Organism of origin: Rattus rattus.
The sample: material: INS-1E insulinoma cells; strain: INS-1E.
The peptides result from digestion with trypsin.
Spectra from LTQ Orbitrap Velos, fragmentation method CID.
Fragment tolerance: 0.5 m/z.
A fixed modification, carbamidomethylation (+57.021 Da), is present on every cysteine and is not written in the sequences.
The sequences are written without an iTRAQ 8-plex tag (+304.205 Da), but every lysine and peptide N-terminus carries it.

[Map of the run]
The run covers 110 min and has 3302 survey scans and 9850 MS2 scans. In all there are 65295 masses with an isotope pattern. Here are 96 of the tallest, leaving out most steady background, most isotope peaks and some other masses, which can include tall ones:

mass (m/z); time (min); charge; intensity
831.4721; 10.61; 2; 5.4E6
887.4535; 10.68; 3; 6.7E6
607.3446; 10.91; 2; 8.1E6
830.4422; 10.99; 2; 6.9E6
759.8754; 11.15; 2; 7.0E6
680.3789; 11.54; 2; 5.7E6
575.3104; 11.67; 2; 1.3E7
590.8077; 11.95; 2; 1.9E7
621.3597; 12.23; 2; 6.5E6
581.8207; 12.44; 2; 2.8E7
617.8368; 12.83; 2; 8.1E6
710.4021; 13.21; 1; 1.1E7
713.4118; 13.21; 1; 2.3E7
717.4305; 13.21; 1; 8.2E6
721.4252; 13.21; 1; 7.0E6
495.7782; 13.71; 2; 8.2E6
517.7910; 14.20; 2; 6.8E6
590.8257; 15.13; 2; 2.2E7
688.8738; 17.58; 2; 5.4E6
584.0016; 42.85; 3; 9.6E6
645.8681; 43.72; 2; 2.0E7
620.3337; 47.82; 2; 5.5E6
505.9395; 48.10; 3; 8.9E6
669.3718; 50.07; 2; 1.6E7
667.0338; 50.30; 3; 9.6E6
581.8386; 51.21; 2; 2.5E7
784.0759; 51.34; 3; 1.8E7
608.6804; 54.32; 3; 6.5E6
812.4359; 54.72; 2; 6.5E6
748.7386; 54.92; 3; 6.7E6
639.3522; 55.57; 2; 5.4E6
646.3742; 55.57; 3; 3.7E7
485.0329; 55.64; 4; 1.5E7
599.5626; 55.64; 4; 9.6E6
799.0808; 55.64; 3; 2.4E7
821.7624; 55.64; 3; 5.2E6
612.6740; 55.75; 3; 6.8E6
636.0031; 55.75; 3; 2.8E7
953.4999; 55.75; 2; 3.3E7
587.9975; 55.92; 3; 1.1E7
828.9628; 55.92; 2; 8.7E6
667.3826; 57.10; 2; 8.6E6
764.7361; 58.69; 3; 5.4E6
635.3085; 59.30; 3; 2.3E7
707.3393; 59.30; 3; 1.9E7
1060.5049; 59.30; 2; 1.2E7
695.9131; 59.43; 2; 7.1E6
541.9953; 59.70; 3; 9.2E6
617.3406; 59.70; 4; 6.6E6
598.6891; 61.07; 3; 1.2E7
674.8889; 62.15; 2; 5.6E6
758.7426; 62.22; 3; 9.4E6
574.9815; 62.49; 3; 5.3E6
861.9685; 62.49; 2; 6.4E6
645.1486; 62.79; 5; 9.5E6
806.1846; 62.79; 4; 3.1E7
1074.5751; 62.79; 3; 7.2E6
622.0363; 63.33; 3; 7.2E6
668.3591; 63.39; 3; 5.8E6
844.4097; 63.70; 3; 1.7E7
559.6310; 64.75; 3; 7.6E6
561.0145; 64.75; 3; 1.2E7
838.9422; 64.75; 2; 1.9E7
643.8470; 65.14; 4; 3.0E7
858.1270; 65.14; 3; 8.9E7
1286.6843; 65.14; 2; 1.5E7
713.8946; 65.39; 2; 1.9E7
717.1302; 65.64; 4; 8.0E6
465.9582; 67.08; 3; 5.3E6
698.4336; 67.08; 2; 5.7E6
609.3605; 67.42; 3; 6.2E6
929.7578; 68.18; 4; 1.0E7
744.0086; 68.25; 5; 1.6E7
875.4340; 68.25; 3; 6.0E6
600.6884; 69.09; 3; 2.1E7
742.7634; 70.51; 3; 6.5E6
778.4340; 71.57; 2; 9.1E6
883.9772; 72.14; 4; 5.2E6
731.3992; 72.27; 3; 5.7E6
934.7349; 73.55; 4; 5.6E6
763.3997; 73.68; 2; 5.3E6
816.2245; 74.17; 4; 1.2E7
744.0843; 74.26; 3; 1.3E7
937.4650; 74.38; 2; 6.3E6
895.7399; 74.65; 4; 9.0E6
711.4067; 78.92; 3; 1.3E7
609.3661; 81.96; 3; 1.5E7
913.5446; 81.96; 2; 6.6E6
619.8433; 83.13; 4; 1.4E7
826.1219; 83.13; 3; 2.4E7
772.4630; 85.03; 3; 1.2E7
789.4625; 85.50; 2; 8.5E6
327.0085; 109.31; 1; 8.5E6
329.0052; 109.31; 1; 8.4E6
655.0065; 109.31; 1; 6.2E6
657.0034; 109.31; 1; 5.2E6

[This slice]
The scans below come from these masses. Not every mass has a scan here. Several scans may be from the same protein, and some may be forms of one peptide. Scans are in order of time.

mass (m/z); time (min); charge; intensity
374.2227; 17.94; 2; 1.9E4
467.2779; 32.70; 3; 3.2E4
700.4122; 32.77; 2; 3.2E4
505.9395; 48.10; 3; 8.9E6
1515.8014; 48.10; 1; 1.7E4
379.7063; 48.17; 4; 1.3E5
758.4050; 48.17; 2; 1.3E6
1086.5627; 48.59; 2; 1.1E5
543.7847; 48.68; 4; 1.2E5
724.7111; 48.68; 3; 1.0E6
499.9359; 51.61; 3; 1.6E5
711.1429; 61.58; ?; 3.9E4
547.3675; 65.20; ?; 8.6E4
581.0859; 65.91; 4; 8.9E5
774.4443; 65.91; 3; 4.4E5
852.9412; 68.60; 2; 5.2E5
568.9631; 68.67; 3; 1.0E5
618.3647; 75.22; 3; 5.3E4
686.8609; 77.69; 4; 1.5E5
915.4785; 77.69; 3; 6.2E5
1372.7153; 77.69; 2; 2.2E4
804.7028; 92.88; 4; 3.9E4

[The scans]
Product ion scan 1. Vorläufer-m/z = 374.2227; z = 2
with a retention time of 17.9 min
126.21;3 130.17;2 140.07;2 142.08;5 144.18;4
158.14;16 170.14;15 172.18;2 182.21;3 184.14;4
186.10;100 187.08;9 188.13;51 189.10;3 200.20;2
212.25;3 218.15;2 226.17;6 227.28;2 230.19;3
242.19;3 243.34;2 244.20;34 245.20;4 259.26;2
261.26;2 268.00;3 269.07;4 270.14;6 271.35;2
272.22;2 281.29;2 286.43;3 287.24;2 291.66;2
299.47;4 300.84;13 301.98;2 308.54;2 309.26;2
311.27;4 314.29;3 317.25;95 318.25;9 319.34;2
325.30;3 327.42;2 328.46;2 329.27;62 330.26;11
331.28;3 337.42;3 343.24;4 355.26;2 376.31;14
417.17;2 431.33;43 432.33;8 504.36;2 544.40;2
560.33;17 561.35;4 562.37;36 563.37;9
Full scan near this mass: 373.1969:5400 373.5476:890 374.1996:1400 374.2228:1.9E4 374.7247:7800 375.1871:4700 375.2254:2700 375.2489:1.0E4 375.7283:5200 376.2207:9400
Matches: unknown

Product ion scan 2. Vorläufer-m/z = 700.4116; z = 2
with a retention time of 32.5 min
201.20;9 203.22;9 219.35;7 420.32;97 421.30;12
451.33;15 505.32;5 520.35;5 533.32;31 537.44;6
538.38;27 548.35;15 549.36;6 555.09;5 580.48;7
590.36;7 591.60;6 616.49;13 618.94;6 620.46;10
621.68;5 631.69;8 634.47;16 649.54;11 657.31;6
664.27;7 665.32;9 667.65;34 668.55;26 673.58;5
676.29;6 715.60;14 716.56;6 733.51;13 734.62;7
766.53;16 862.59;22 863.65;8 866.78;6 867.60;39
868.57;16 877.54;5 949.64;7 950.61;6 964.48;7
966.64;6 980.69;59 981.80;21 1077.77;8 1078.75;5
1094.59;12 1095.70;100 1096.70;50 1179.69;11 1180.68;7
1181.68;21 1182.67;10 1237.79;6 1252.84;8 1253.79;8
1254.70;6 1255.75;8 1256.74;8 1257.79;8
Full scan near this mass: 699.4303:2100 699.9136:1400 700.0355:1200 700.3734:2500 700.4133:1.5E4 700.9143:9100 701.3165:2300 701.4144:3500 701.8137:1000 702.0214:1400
Matches: {"DITVESK": "high"}
Source protein: Translin-associated protein X (Tsnax, Q9JHB5, Rattus norvegicus)
Fragment annotation:
* 420.32 = b1
* 421.30 = b1 isotope
* 451.33 = y1
* 505.32 = a2
* 520.35 = y2-H2O
* 533.32 = b2
* 538.38 = y2
* 616.49 = b3-H2O
* 634.47 = b3
* 649.54 = y3-H2O
* 667.65 = y3
* 715.60 = b4-H2O
* 716.56 = b4-H2O isotope
* 733.51 = b4
* 734.62 = b4 isotope
* 766.53 = y4
* 862.59 = b5
* 863.65 = b5 isotope
* 867.60 = y5
* 868.57 = y5 isotope
* 949.64 = b6
* 980.69 = y6
* 981.80 = y6 isotope

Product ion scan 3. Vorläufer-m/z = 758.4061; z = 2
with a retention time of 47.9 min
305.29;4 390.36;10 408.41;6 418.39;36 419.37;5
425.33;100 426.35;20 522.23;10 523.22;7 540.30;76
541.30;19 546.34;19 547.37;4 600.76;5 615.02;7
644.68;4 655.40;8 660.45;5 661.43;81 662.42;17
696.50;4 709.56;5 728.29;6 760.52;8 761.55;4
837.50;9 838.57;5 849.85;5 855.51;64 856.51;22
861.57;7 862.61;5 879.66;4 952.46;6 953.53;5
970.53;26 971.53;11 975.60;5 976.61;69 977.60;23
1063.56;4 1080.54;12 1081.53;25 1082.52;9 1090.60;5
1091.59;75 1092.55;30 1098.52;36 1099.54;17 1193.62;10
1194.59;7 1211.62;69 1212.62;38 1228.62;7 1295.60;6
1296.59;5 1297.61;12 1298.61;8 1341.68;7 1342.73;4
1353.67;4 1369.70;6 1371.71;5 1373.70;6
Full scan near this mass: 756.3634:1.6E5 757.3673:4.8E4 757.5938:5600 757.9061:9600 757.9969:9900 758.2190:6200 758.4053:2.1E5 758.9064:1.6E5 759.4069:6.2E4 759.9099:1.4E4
Matches: {"LQDVTDDHIR": "very high"}
Source protein: Flavin reductase (NADPH) (Blvrb, A0A8I5ZUN1, Rattus norvegicus)
Fragment annotation:
* 390.36 = a1
* 418.39 = b1
* 419.37 = b1 isotope
* 425.33 = y3
* 426.35 = y3 isotope
* 522.23 = y4-H2O
* 540.30 = y4
* 541.30 = y4 isotope
* 546.34 = b2
* 547.37 = b2 isotope
* 655.40 = y5
* 661.43 = b3
* 662.42 = b3 isotope
* 760.52 = b4
* 761.55 = b4 isotope
* 837.50 = y7-H2O
* 838.57 = y7-H2O isotope
* 855.51 = y7
* 856.51 = y7 isotope
* 861.57 = b5
* 862.61 = b5 isotope
* 952.46 = y8-H2O
* 970.53 = y8
* 971.53 = y8 isotope
* 976.61 = b6
* 977.60 = b6 isotope
* 1063.56 = a7
* 1080.54 = y9-H2O
* 1081.53 = y9-NH3
* 1082.52 = y9-NH3 isotope
* 1091.59 = b7
* 1092.55 = b7 isotope
* 1098.52 = y9
* 1099.54 = y9 isotope
* 1211.62 = b8-NH3
* 1212.62 = b8-NH3 isotope
* 1228.62 = b8
* 1341.68 = b9
* 1342.73 = b9 isotope

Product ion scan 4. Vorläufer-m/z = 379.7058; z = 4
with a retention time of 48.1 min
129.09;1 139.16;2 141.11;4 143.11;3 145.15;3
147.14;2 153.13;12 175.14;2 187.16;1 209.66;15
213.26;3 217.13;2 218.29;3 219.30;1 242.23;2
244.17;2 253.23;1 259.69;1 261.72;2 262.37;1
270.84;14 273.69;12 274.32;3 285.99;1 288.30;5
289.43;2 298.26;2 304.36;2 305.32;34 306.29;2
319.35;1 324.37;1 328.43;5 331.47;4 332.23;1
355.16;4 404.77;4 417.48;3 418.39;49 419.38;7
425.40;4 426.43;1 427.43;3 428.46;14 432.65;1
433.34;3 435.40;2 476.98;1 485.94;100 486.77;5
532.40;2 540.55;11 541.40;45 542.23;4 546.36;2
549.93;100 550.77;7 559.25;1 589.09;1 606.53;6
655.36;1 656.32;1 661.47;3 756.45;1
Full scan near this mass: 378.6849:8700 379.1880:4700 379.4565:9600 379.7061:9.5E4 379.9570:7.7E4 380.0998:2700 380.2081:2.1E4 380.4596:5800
The same neutral mass as scan 3, in a different charge state and at about the same time. The peaks in common include that scan's b1, b3, y3 and y4.
Matches: {"LQDVTDDHIR": "very high"}
Source protein: Flavin reductase (NADPH) (Blvrb, A0A8I5ZUN1, Rattus norvegicus)
Fragment annotation:
* 175.14 = y1
* 209.66 = b1++
* 270.84 = y4++
* 273.69 = b2++
* 288.30 = y2
* 328.43 = y5++
* 418.39 = b1
* 419.38 = b1 isotope
* 425.40 = y3
* 426.43 = y3 isotope
* 428.46 = y7++
* 485.94 = y8++
* 540.55 = y4
* 549.93 = y9++
* 661.47 = b3

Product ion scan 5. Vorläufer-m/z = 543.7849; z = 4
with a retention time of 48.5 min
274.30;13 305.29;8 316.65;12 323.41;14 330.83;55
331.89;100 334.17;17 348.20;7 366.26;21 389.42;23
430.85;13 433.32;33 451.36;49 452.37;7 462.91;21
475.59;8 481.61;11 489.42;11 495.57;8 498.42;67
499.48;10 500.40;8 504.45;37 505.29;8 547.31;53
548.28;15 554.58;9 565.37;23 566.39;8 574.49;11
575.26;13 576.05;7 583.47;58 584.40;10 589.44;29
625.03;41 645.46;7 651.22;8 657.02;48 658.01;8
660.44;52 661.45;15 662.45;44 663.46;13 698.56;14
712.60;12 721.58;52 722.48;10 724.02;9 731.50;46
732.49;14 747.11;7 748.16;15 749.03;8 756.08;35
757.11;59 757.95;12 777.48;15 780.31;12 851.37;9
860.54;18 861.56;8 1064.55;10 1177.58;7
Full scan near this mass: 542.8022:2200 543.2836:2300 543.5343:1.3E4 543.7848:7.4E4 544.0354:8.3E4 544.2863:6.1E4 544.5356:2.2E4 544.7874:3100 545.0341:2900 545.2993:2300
Matches: {"QNLAEM[Oxidation]GLAM[Oxidation]DPNK": "very high"}
Source protein: Nucleolar protein 16 (Nop16, Q1RP77, Rattus norvegicus)
Fragment annotation:
* 331.89 = y3++
* 389.42 = y4++
* 433.32 = b1
* 451.36 = y1
* 452.37 = y1 isotope
* 462.91 = y5++
* 498.42 = y6++
* 547.31 = b2
* 548.28 = b2 isotope
* 565.37 = y2
* 566.39 = y2 isotope
* 574.49 = y8-H2O++
* 583.47 = y8++
* 589.44 = b8++
* 625.03 = b9++
* 645.46 = y3-NH3
* 657.02 = y9++
* 660.44 = b3
* 661.45 = b3 isotope
* 662.45 = y3
* 663.46 = y3 isotope
* 698.56 = b10++
* 721.58 = y10++
* 731.50 = b4
* 732.49 = b4 isotope
* 747.11 = b11-H2O++
* 756.08 = b11++
* 757.11 = y11++
* 777.48 = y4
* 860.54 = b5
* 1064.55 = b7
* 1177.58 = b8

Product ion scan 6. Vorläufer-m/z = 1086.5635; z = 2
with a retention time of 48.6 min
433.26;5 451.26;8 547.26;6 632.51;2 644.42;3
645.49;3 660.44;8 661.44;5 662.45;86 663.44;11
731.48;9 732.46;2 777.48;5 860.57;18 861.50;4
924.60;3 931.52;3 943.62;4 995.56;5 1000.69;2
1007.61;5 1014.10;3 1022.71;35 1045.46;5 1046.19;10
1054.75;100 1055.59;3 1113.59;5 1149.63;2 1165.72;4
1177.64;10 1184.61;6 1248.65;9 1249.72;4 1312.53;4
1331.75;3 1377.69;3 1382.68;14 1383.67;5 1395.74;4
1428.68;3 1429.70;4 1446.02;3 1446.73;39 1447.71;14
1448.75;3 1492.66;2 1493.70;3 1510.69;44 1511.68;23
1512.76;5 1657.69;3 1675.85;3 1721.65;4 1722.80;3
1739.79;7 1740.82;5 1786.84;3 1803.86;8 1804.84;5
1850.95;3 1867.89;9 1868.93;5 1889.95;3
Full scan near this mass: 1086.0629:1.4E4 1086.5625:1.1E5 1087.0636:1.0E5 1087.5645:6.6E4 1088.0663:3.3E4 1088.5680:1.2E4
Same neutral mass as scan 5, at another charge and at about the same time. Shared peaks include scan 5's b2, b3, b4, b5, b8, y1, y3 and y4.
Matches: {"QNLAEM[Oxidation]GLAM[Oxidation]DPNK": "very high"}
Source protein: Nucleolar protein 16 (Nop16, Q1RP77, Rattus norvegicus)
Fragment annotation:
* 451.26 = y1
* 547.26 = b2
* 632.51 = a3
* 644.42 = y3-H2O
* 660.44 = b3
* 662.45 = y3
* 663.44 = y3 isotope
* 731.48 = b4
* 732.46 = b4 isotope
* 777.48 = y4
* 860.57 = b5
* 861.50 = b5 isotope
* 924.60 = y5
* 995.56 = y6
* 1007.61 = b6
* 1149.63 = a8
* 1165.72 = y8
* 1177.64 = b8
* 1248.65 = b9
* 1249.72 = b9 isotope
* 1312.53 = y9
* 1377.69 = b10-H2O
* 1395.74 = b10
* 1492.66 = b11-H2O
* 1493.70 = b11-NH3
* 1510.69 = b11
* 1511.68 = b11 isotope
* 1739.79 = y13
* 1740.82 = y13 isotope

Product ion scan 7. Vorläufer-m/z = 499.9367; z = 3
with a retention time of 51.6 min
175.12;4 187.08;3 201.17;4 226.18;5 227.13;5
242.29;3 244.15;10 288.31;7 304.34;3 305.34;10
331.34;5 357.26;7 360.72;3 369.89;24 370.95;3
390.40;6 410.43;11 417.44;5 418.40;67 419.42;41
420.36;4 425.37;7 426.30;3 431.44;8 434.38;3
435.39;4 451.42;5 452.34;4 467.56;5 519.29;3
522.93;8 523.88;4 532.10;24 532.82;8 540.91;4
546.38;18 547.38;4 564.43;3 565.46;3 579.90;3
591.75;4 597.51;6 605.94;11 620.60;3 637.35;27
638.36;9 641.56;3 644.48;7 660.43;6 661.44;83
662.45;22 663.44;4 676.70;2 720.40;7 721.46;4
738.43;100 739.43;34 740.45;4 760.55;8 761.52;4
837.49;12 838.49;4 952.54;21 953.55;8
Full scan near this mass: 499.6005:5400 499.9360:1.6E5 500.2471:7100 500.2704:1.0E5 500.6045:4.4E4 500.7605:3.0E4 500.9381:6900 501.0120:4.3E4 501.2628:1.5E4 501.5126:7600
Compared with scan 4, the neutral mass is about 18.01 Da lighter. The peaks in common include scan 4's b1, b3, y1, y2 and y3. Shifted by that mass, divided by the ion's charge: that scan's y9++ to 540.91.
Matches: {"LQDVTD[Dehydrated]DHIR": "low", "LQDVTDD[Dehydrated]HIR": "very low", "LQDVT[Dehydrated]DDHIR": "very low"}
The site of the modification is ambiguous.
Source protein: Flavin reductase (NADPH) (Blvrb, A0A8I5ZUN1, Rattus norvegicus)
Fragment annotation (first sequence):
* 175.12 = y1
* 288.31 = y2
* 369.89 = y6++
* 390.40 = a1
* 410.43 = y7-H2O++
* 418.40 = b1
* 425.37 = y3
* 426.30 = y3 isotope
* 540.91 = y9++
* 546.38 = b2
* 547.38 = b2 isotope
* 605.94 = b8++
* 637.35 = y5
* 638.36 = y5 isotope
* 644.48 = b3-NH3
* 661.44 = b3
* 738.43 = y6
* 739.43 = y6 isotope
* 760.55 = b4
* 761.52 = b4 isotope
* 837.49 = y7
* 838.49 = y7 isotope
* 952.54 = y8
* 953.55 = y8 isotope

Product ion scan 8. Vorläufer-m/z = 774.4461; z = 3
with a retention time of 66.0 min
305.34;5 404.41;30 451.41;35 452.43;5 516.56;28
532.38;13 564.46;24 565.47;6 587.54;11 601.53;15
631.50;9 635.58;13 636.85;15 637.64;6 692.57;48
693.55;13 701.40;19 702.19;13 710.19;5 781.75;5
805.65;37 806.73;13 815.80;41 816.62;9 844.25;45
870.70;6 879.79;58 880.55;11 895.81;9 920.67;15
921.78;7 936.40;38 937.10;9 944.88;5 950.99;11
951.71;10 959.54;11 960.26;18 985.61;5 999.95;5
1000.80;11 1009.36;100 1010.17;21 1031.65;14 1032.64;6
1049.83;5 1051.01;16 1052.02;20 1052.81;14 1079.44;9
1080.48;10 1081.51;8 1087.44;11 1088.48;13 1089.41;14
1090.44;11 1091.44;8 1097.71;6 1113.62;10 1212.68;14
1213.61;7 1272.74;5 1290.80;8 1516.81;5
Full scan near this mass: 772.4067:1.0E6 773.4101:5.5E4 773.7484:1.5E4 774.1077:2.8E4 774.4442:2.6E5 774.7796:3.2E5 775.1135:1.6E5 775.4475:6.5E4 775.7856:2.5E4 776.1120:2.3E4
Matches: {"VQVERDGLAEDLGALK": "very high"}
Source protein: Peripherin (Prph, P21807, Rattus norvegicus)
Fragment annotation:
* 404.41 = b1
* 451.41 = y1
* 452.43 = y1 isotope
* 516.56 = b6++
* 532.38 = b2
* 564.46 = y2
* 565.47 = y2 isotope
* 601.53 = b8++
* 631.50 = b3
* 635.58 = y3
* 636.85 = b9++ or y10-H2O++
* 692.57 = y4
* 693.55 = y4 isotope
* 701.40 = b10++
* 781.75 = y12++
* 805.65 = y5
* 806.73 = y5 isotope
* 815.80 = b12++
* 844.25 = b13++
* 870.70 = b14-H2O++
* 879.79 = b14++
* 895.81 = y14++
* 920.67 = y6
* 921.78 = y6 isotope
* 936.40 = b15++
* 959.54 = y15++
* 1031.65 = b6
* 1049.83 = y7
* 1272.74 = b9
* 1290.80 = y10
* 1516.81 = b11

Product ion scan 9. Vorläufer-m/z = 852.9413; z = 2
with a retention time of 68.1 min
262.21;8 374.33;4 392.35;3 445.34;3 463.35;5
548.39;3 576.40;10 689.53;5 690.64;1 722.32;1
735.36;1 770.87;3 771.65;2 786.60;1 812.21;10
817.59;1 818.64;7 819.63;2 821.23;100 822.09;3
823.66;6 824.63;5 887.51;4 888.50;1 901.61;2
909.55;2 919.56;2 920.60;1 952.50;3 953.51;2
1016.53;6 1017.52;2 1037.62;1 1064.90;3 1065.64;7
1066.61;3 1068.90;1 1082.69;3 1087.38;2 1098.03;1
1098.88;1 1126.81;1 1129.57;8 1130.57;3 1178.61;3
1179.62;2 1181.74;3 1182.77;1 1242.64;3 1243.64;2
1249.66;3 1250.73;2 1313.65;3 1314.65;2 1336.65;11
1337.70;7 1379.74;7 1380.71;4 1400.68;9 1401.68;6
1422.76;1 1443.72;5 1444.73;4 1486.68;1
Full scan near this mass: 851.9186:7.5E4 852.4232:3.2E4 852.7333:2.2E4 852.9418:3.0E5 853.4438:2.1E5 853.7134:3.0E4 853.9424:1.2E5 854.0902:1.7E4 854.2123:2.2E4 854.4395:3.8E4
Matches: {"SAIIETYVM[Oxidation]DSR": "very high"}
Source protein: GRIP1-associated protein 1 (Gripap1, Q9JHZ4, Rattus norvegicus)
Fragment annotation:
* 262.21 = y2
* 392.35 = b1
* 445.34 = b2-H2O
* 463.35 = b2
* 548.39 = a3
* 576.40 = b3
* 689.53 = b4
* 690.64 = b4 isotope
* 818.64 = b5
* 819.63 = b5 isotope
* 887.51 = y7
* 888.50 = y7 isotope
* 901.61 = b6-H2O
* 919.56 = b6
* 920.60 = b6 isotope
* 1016.53 = y8
* 1017.52 = y8 isotope
* 1065.64 = b7-NH3
* 1066.61 = b7-NH3 isotope
* 1082.69 = b7
* 1129.57 = y9
* 1130.57 = y9 isotope
* 1181.74 = b8
* 1182.77 = b8 isotope
* 1242.64 = y10
* 1243.64 = y10 isotope
* 1313.65 = y11
* 1314.65 = y11 isotope
* 1443.72 = b10
* 1444.73 = b10 isotope

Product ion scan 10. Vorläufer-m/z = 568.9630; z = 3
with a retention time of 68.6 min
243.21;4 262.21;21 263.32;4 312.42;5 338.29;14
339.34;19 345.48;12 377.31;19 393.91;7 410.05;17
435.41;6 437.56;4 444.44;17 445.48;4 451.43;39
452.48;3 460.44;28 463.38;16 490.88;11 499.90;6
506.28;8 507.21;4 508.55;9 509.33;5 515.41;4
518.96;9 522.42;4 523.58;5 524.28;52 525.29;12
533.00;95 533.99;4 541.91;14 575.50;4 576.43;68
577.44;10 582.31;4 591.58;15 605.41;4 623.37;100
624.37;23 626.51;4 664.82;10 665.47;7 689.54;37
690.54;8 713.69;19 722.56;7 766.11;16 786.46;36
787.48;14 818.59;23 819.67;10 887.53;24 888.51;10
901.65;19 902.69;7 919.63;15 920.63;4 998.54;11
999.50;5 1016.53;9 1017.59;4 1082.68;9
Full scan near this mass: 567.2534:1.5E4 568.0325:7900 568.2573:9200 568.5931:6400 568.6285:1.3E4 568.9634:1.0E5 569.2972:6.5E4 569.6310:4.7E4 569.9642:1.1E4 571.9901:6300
The same neutral mass as scan 9, at another charge and at about the same time. The peaks in common include that scan's b3, b4, b5, b6, b7, y2, y7 and y8.
Matches: {"SAIIETYVM[Oxidation]DSR": "very high"}
Source protein: GRIP1-associated protein 1 (Gripap1, Q9JHZ4, Rattus norvegicus)
Fragment annotation:
* 262.21 = y2
* 312.42 = y5++
* 345.48 = b4++
* 377.31 = y3
* 393.91 = y6++
* 444.44 = y7++
* 451.43 = b6-H2O++
* 460.44 = b6++
* 463.38 = b2
* 499.90 = y8-H2O++
* 506.28 = y4-H2O
* 524.28 = y4
* 525.29 = y4 isotope
* 533.00 = b7-H2O++
* 541.91 = b7++
* 576.43 = b3
* 577.44 = b3 isotope
* 591.58 = b8++
* 605.41 = y5-H2O
* 623.37 = y5
* 624.37 = y5 isotope
* 664.82 = b9++
* 689.54 = b4
* 690.54 = b4 isotope
* 713.69 = b10-H2O++
* 722.56 = b10++
* 766.11 = b11++
* 786.46 = y6
* 787.48 = y6 isotope
* 818.59 = b5
* 819.67 = b5 isotope
* 887.53 = y7
* 888.51 = y7 isotope
* 901.65 = b6-H2O
* 902.69 = b6-H2O isotope
* 919.63 = b6
* 920.63 = b6 isotope
* 998.54 = y8-H2O
* 1016.53 = y8
* 1017.59 = y8 isotope
* 1082.68 = b7

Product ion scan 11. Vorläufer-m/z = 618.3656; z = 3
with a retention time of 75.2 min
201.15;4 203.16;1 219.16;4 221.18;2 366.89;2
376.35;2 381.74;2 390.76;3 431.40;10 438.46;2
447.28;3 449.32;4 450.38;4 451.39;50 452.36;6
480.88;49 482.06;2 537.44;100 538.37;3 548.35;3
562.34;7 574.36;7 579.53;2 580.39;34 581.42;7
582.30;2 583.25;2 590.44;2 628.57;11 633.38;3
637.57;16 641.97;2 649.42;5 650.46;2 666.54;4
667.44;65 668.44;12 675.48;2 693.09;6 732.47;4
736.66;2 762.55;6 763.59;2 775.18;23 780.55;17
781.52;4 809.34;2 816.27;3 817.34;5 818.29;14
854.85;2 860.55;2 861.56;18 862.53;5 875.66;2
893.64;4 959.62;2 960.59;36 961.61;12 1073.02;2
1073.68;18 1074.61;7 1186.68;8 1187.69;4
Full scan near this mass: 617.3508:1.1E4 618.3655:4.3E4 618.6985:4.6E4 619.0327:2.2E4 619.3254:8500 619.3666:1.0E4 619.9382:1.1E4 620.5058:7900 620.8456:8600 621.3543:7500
Matches: {"AQEVEVLLSEK": "very high"}
Source protein: GRIP1-associated protein 1 (Gripap1, Q9JHZ4, Rattus norvegicus)
Fragment annotation:
* 376.35 = b1
* 390.76 = y4++
* 431.40 = b5++
* 447.28 = y5++
* 451.39 = y1
* 452.36 = y1 isotope
* 480.88 = b6++
* 537.44 = b7++
* 562.34 = y2-H2O
* 580.39 = y2
* 581.42 = y2 isotope
* 628.57 = b9-H2O++
* 633.38 = b3
* 637.57 = b9++
* 649.42 = y3-H2O
* 650.46 = y3-H2O isotope
* 666.54 = y9-H2O++
* 667.44 = y3
* 668.44 = y3 isotope
* 693.09 = b10-H2O++
* 732.47 = b4
* 762.55 = y4-H2O
* 763.59 = y4-H2O isotope
* 780.55 = y4
* 781.52 = y4 isotope
* 861.56 = b5
* 862.53 = b5 isotope
* 893.64 = y5
* 960.59 = b6
* 961.61 = b6 isotope
* 1073.68 = b7
* 1074.61 = b7 isotope
* 1186.68 = b8
* 1187.69 = b8 isotope

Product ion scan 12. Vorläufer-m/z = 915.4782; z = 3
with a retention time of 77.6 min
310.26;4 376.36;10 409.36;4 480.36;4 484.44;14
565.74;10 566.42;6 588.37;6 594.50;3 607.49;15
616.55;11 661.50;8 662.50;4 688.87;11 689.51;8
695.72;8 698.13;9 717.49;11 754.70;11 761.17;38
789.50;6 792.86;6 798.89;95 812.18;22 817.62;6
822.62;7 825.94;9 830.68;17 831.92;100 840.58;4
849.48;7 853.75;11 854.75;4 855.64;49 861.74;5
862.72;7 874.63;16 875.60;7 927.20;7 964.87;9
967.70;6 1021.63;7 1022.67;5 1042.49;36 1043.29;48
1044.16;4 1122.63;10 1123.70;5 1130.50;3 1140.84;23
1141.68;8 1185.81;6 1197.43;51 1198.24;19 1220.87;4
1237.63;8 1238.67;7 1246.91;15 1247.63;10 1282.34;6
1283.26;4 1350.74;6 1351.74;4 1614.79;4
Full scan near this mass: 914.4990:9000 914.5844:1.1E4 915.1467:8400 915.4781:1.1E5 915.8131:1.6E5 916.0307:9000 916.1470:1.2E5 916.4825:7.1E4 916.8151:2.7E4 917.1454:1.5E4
Matches: {"APDELHYTYLDTFGRPVIVAY": "very high"}
Source protein: Dolichyl-diphosphooligosaccharide--protein glycosyltransferase subunit 1 (Rpn1, P07153, Rattus norvegicus)
Fragment annotation:
* 376.36 = b1
* 409.36 = y7++
* 484.44 = b6++
* 565.74 = b7++
* 588.37 = b3
* 607.49 = b8-H2O++
* 616.55 = b8++
* 661.50 = y6
* 662.50 = y6 isotope
* 695.72 = b15+++
* 698.13 = b9++
* 717.49 = b4
* 754.70 = b10++
* 761.17 = b17+++
* 798.89 = b18+++
* 812.18 = b11++
* 817.62 = y7
* 830.68 = b5
* 831.92 = b19+++
* 853.75 = b12-H2O++
* 862.72 = b12++
* 874.63 = y8
* 875.60 = y8 isotope
* 927.20 = b13-H2O++
* 964.87 = b14++
* 967.70 = b6
* 1021.63 = y9
* 1022.67 = y9 isotope
* 1042.49 = b15++
* 1122.63 = y10
* 1123.70 = y10 isotope
* 1140.84 = b17++
* 1197.43 = b18++
* 1237.63 = y11 or b19-H2O++
* 1246.91 = b19++
* 1282.34 = b20++
* 1350.74 = y12
* 1351.74 = y12 isotope

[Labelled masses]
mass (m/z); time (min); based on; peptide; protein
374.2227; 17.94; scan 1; unknown; -
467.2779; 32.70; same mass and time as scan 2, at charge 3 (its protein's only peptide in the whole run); DITVESK; Tsnax (rests on one peptide)
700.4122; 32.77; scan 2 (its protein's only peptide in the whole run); DITVESK; Tsnax (rests on one peptide)
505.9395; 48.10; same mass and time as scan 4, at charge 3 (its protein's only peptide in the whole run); LQDVTDDHIR; Blvrb (rests on one peptide)
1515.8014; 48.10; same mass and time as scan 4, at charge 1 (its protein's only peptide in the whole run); LQDVTDDHIR; Blvrb (rests on one peptide)
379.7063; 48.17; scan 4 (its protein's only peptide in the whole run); LQDVTDDHIR; Blvrb (rests on one peptide)
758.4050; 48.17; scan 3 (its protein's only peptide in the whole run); LQDVTDDHIR; Blvrb (rests on one peptide)
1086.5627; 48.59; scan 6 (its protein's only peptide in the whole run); QNLAEM[Oxidation]GLAM[Oxidation]DPNK; Nop16 (rests on one peptide)
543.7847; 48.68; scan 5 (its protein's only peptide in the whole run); QNLAEM[Oxidation]GLAM[Oxidation]DPNK; Nop16 (rests on one peptide)
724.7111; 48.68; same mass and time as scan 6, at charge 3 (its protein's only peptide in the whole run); QNLAEM[Oxidation]GLAM[Oxidation]DPNK; Nop16 (rests on one peptide)
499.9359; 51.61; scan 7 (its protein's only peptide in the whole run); LQDVTD[Dehydrated]DHIR (site uncertain); Blvrb (rests on one peptide)
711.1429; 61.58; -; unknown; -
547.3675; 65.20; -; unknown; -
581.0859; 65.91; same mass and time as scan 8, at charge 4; VQVERDGLAEDLGALK; Prph
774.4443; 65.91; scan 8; VQVERDGLAEDLGALK; Prph
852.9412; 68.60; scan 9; SAIIETYVM[Oxidation]DSR; Gripap1
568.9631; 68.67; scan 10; SAIIETYVM[Oxidation]DSR; Gripap1
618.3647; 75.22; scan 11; AQEVEVLLSEK; Gripap1
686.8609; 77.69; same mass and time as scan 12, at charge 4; APDELHYTYLDTFGRPVIVAY; Rpn1
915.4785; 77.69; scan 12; APDELHYTYLDTFGRPVIVAY; Rpn1
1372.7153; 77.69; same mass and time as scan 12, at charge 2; APDELHYTYLDTFGRPVIVAY; Rpn1
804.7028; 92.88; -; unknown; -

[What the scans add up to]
- Scans 9, 10 and 11: 2 peptides of GRIP1-associated protein 1 (Gripap1, Q9JHZ4, Rattus norvegicus). These scans cover residues 65-75 and 743-754 of its 837 residues.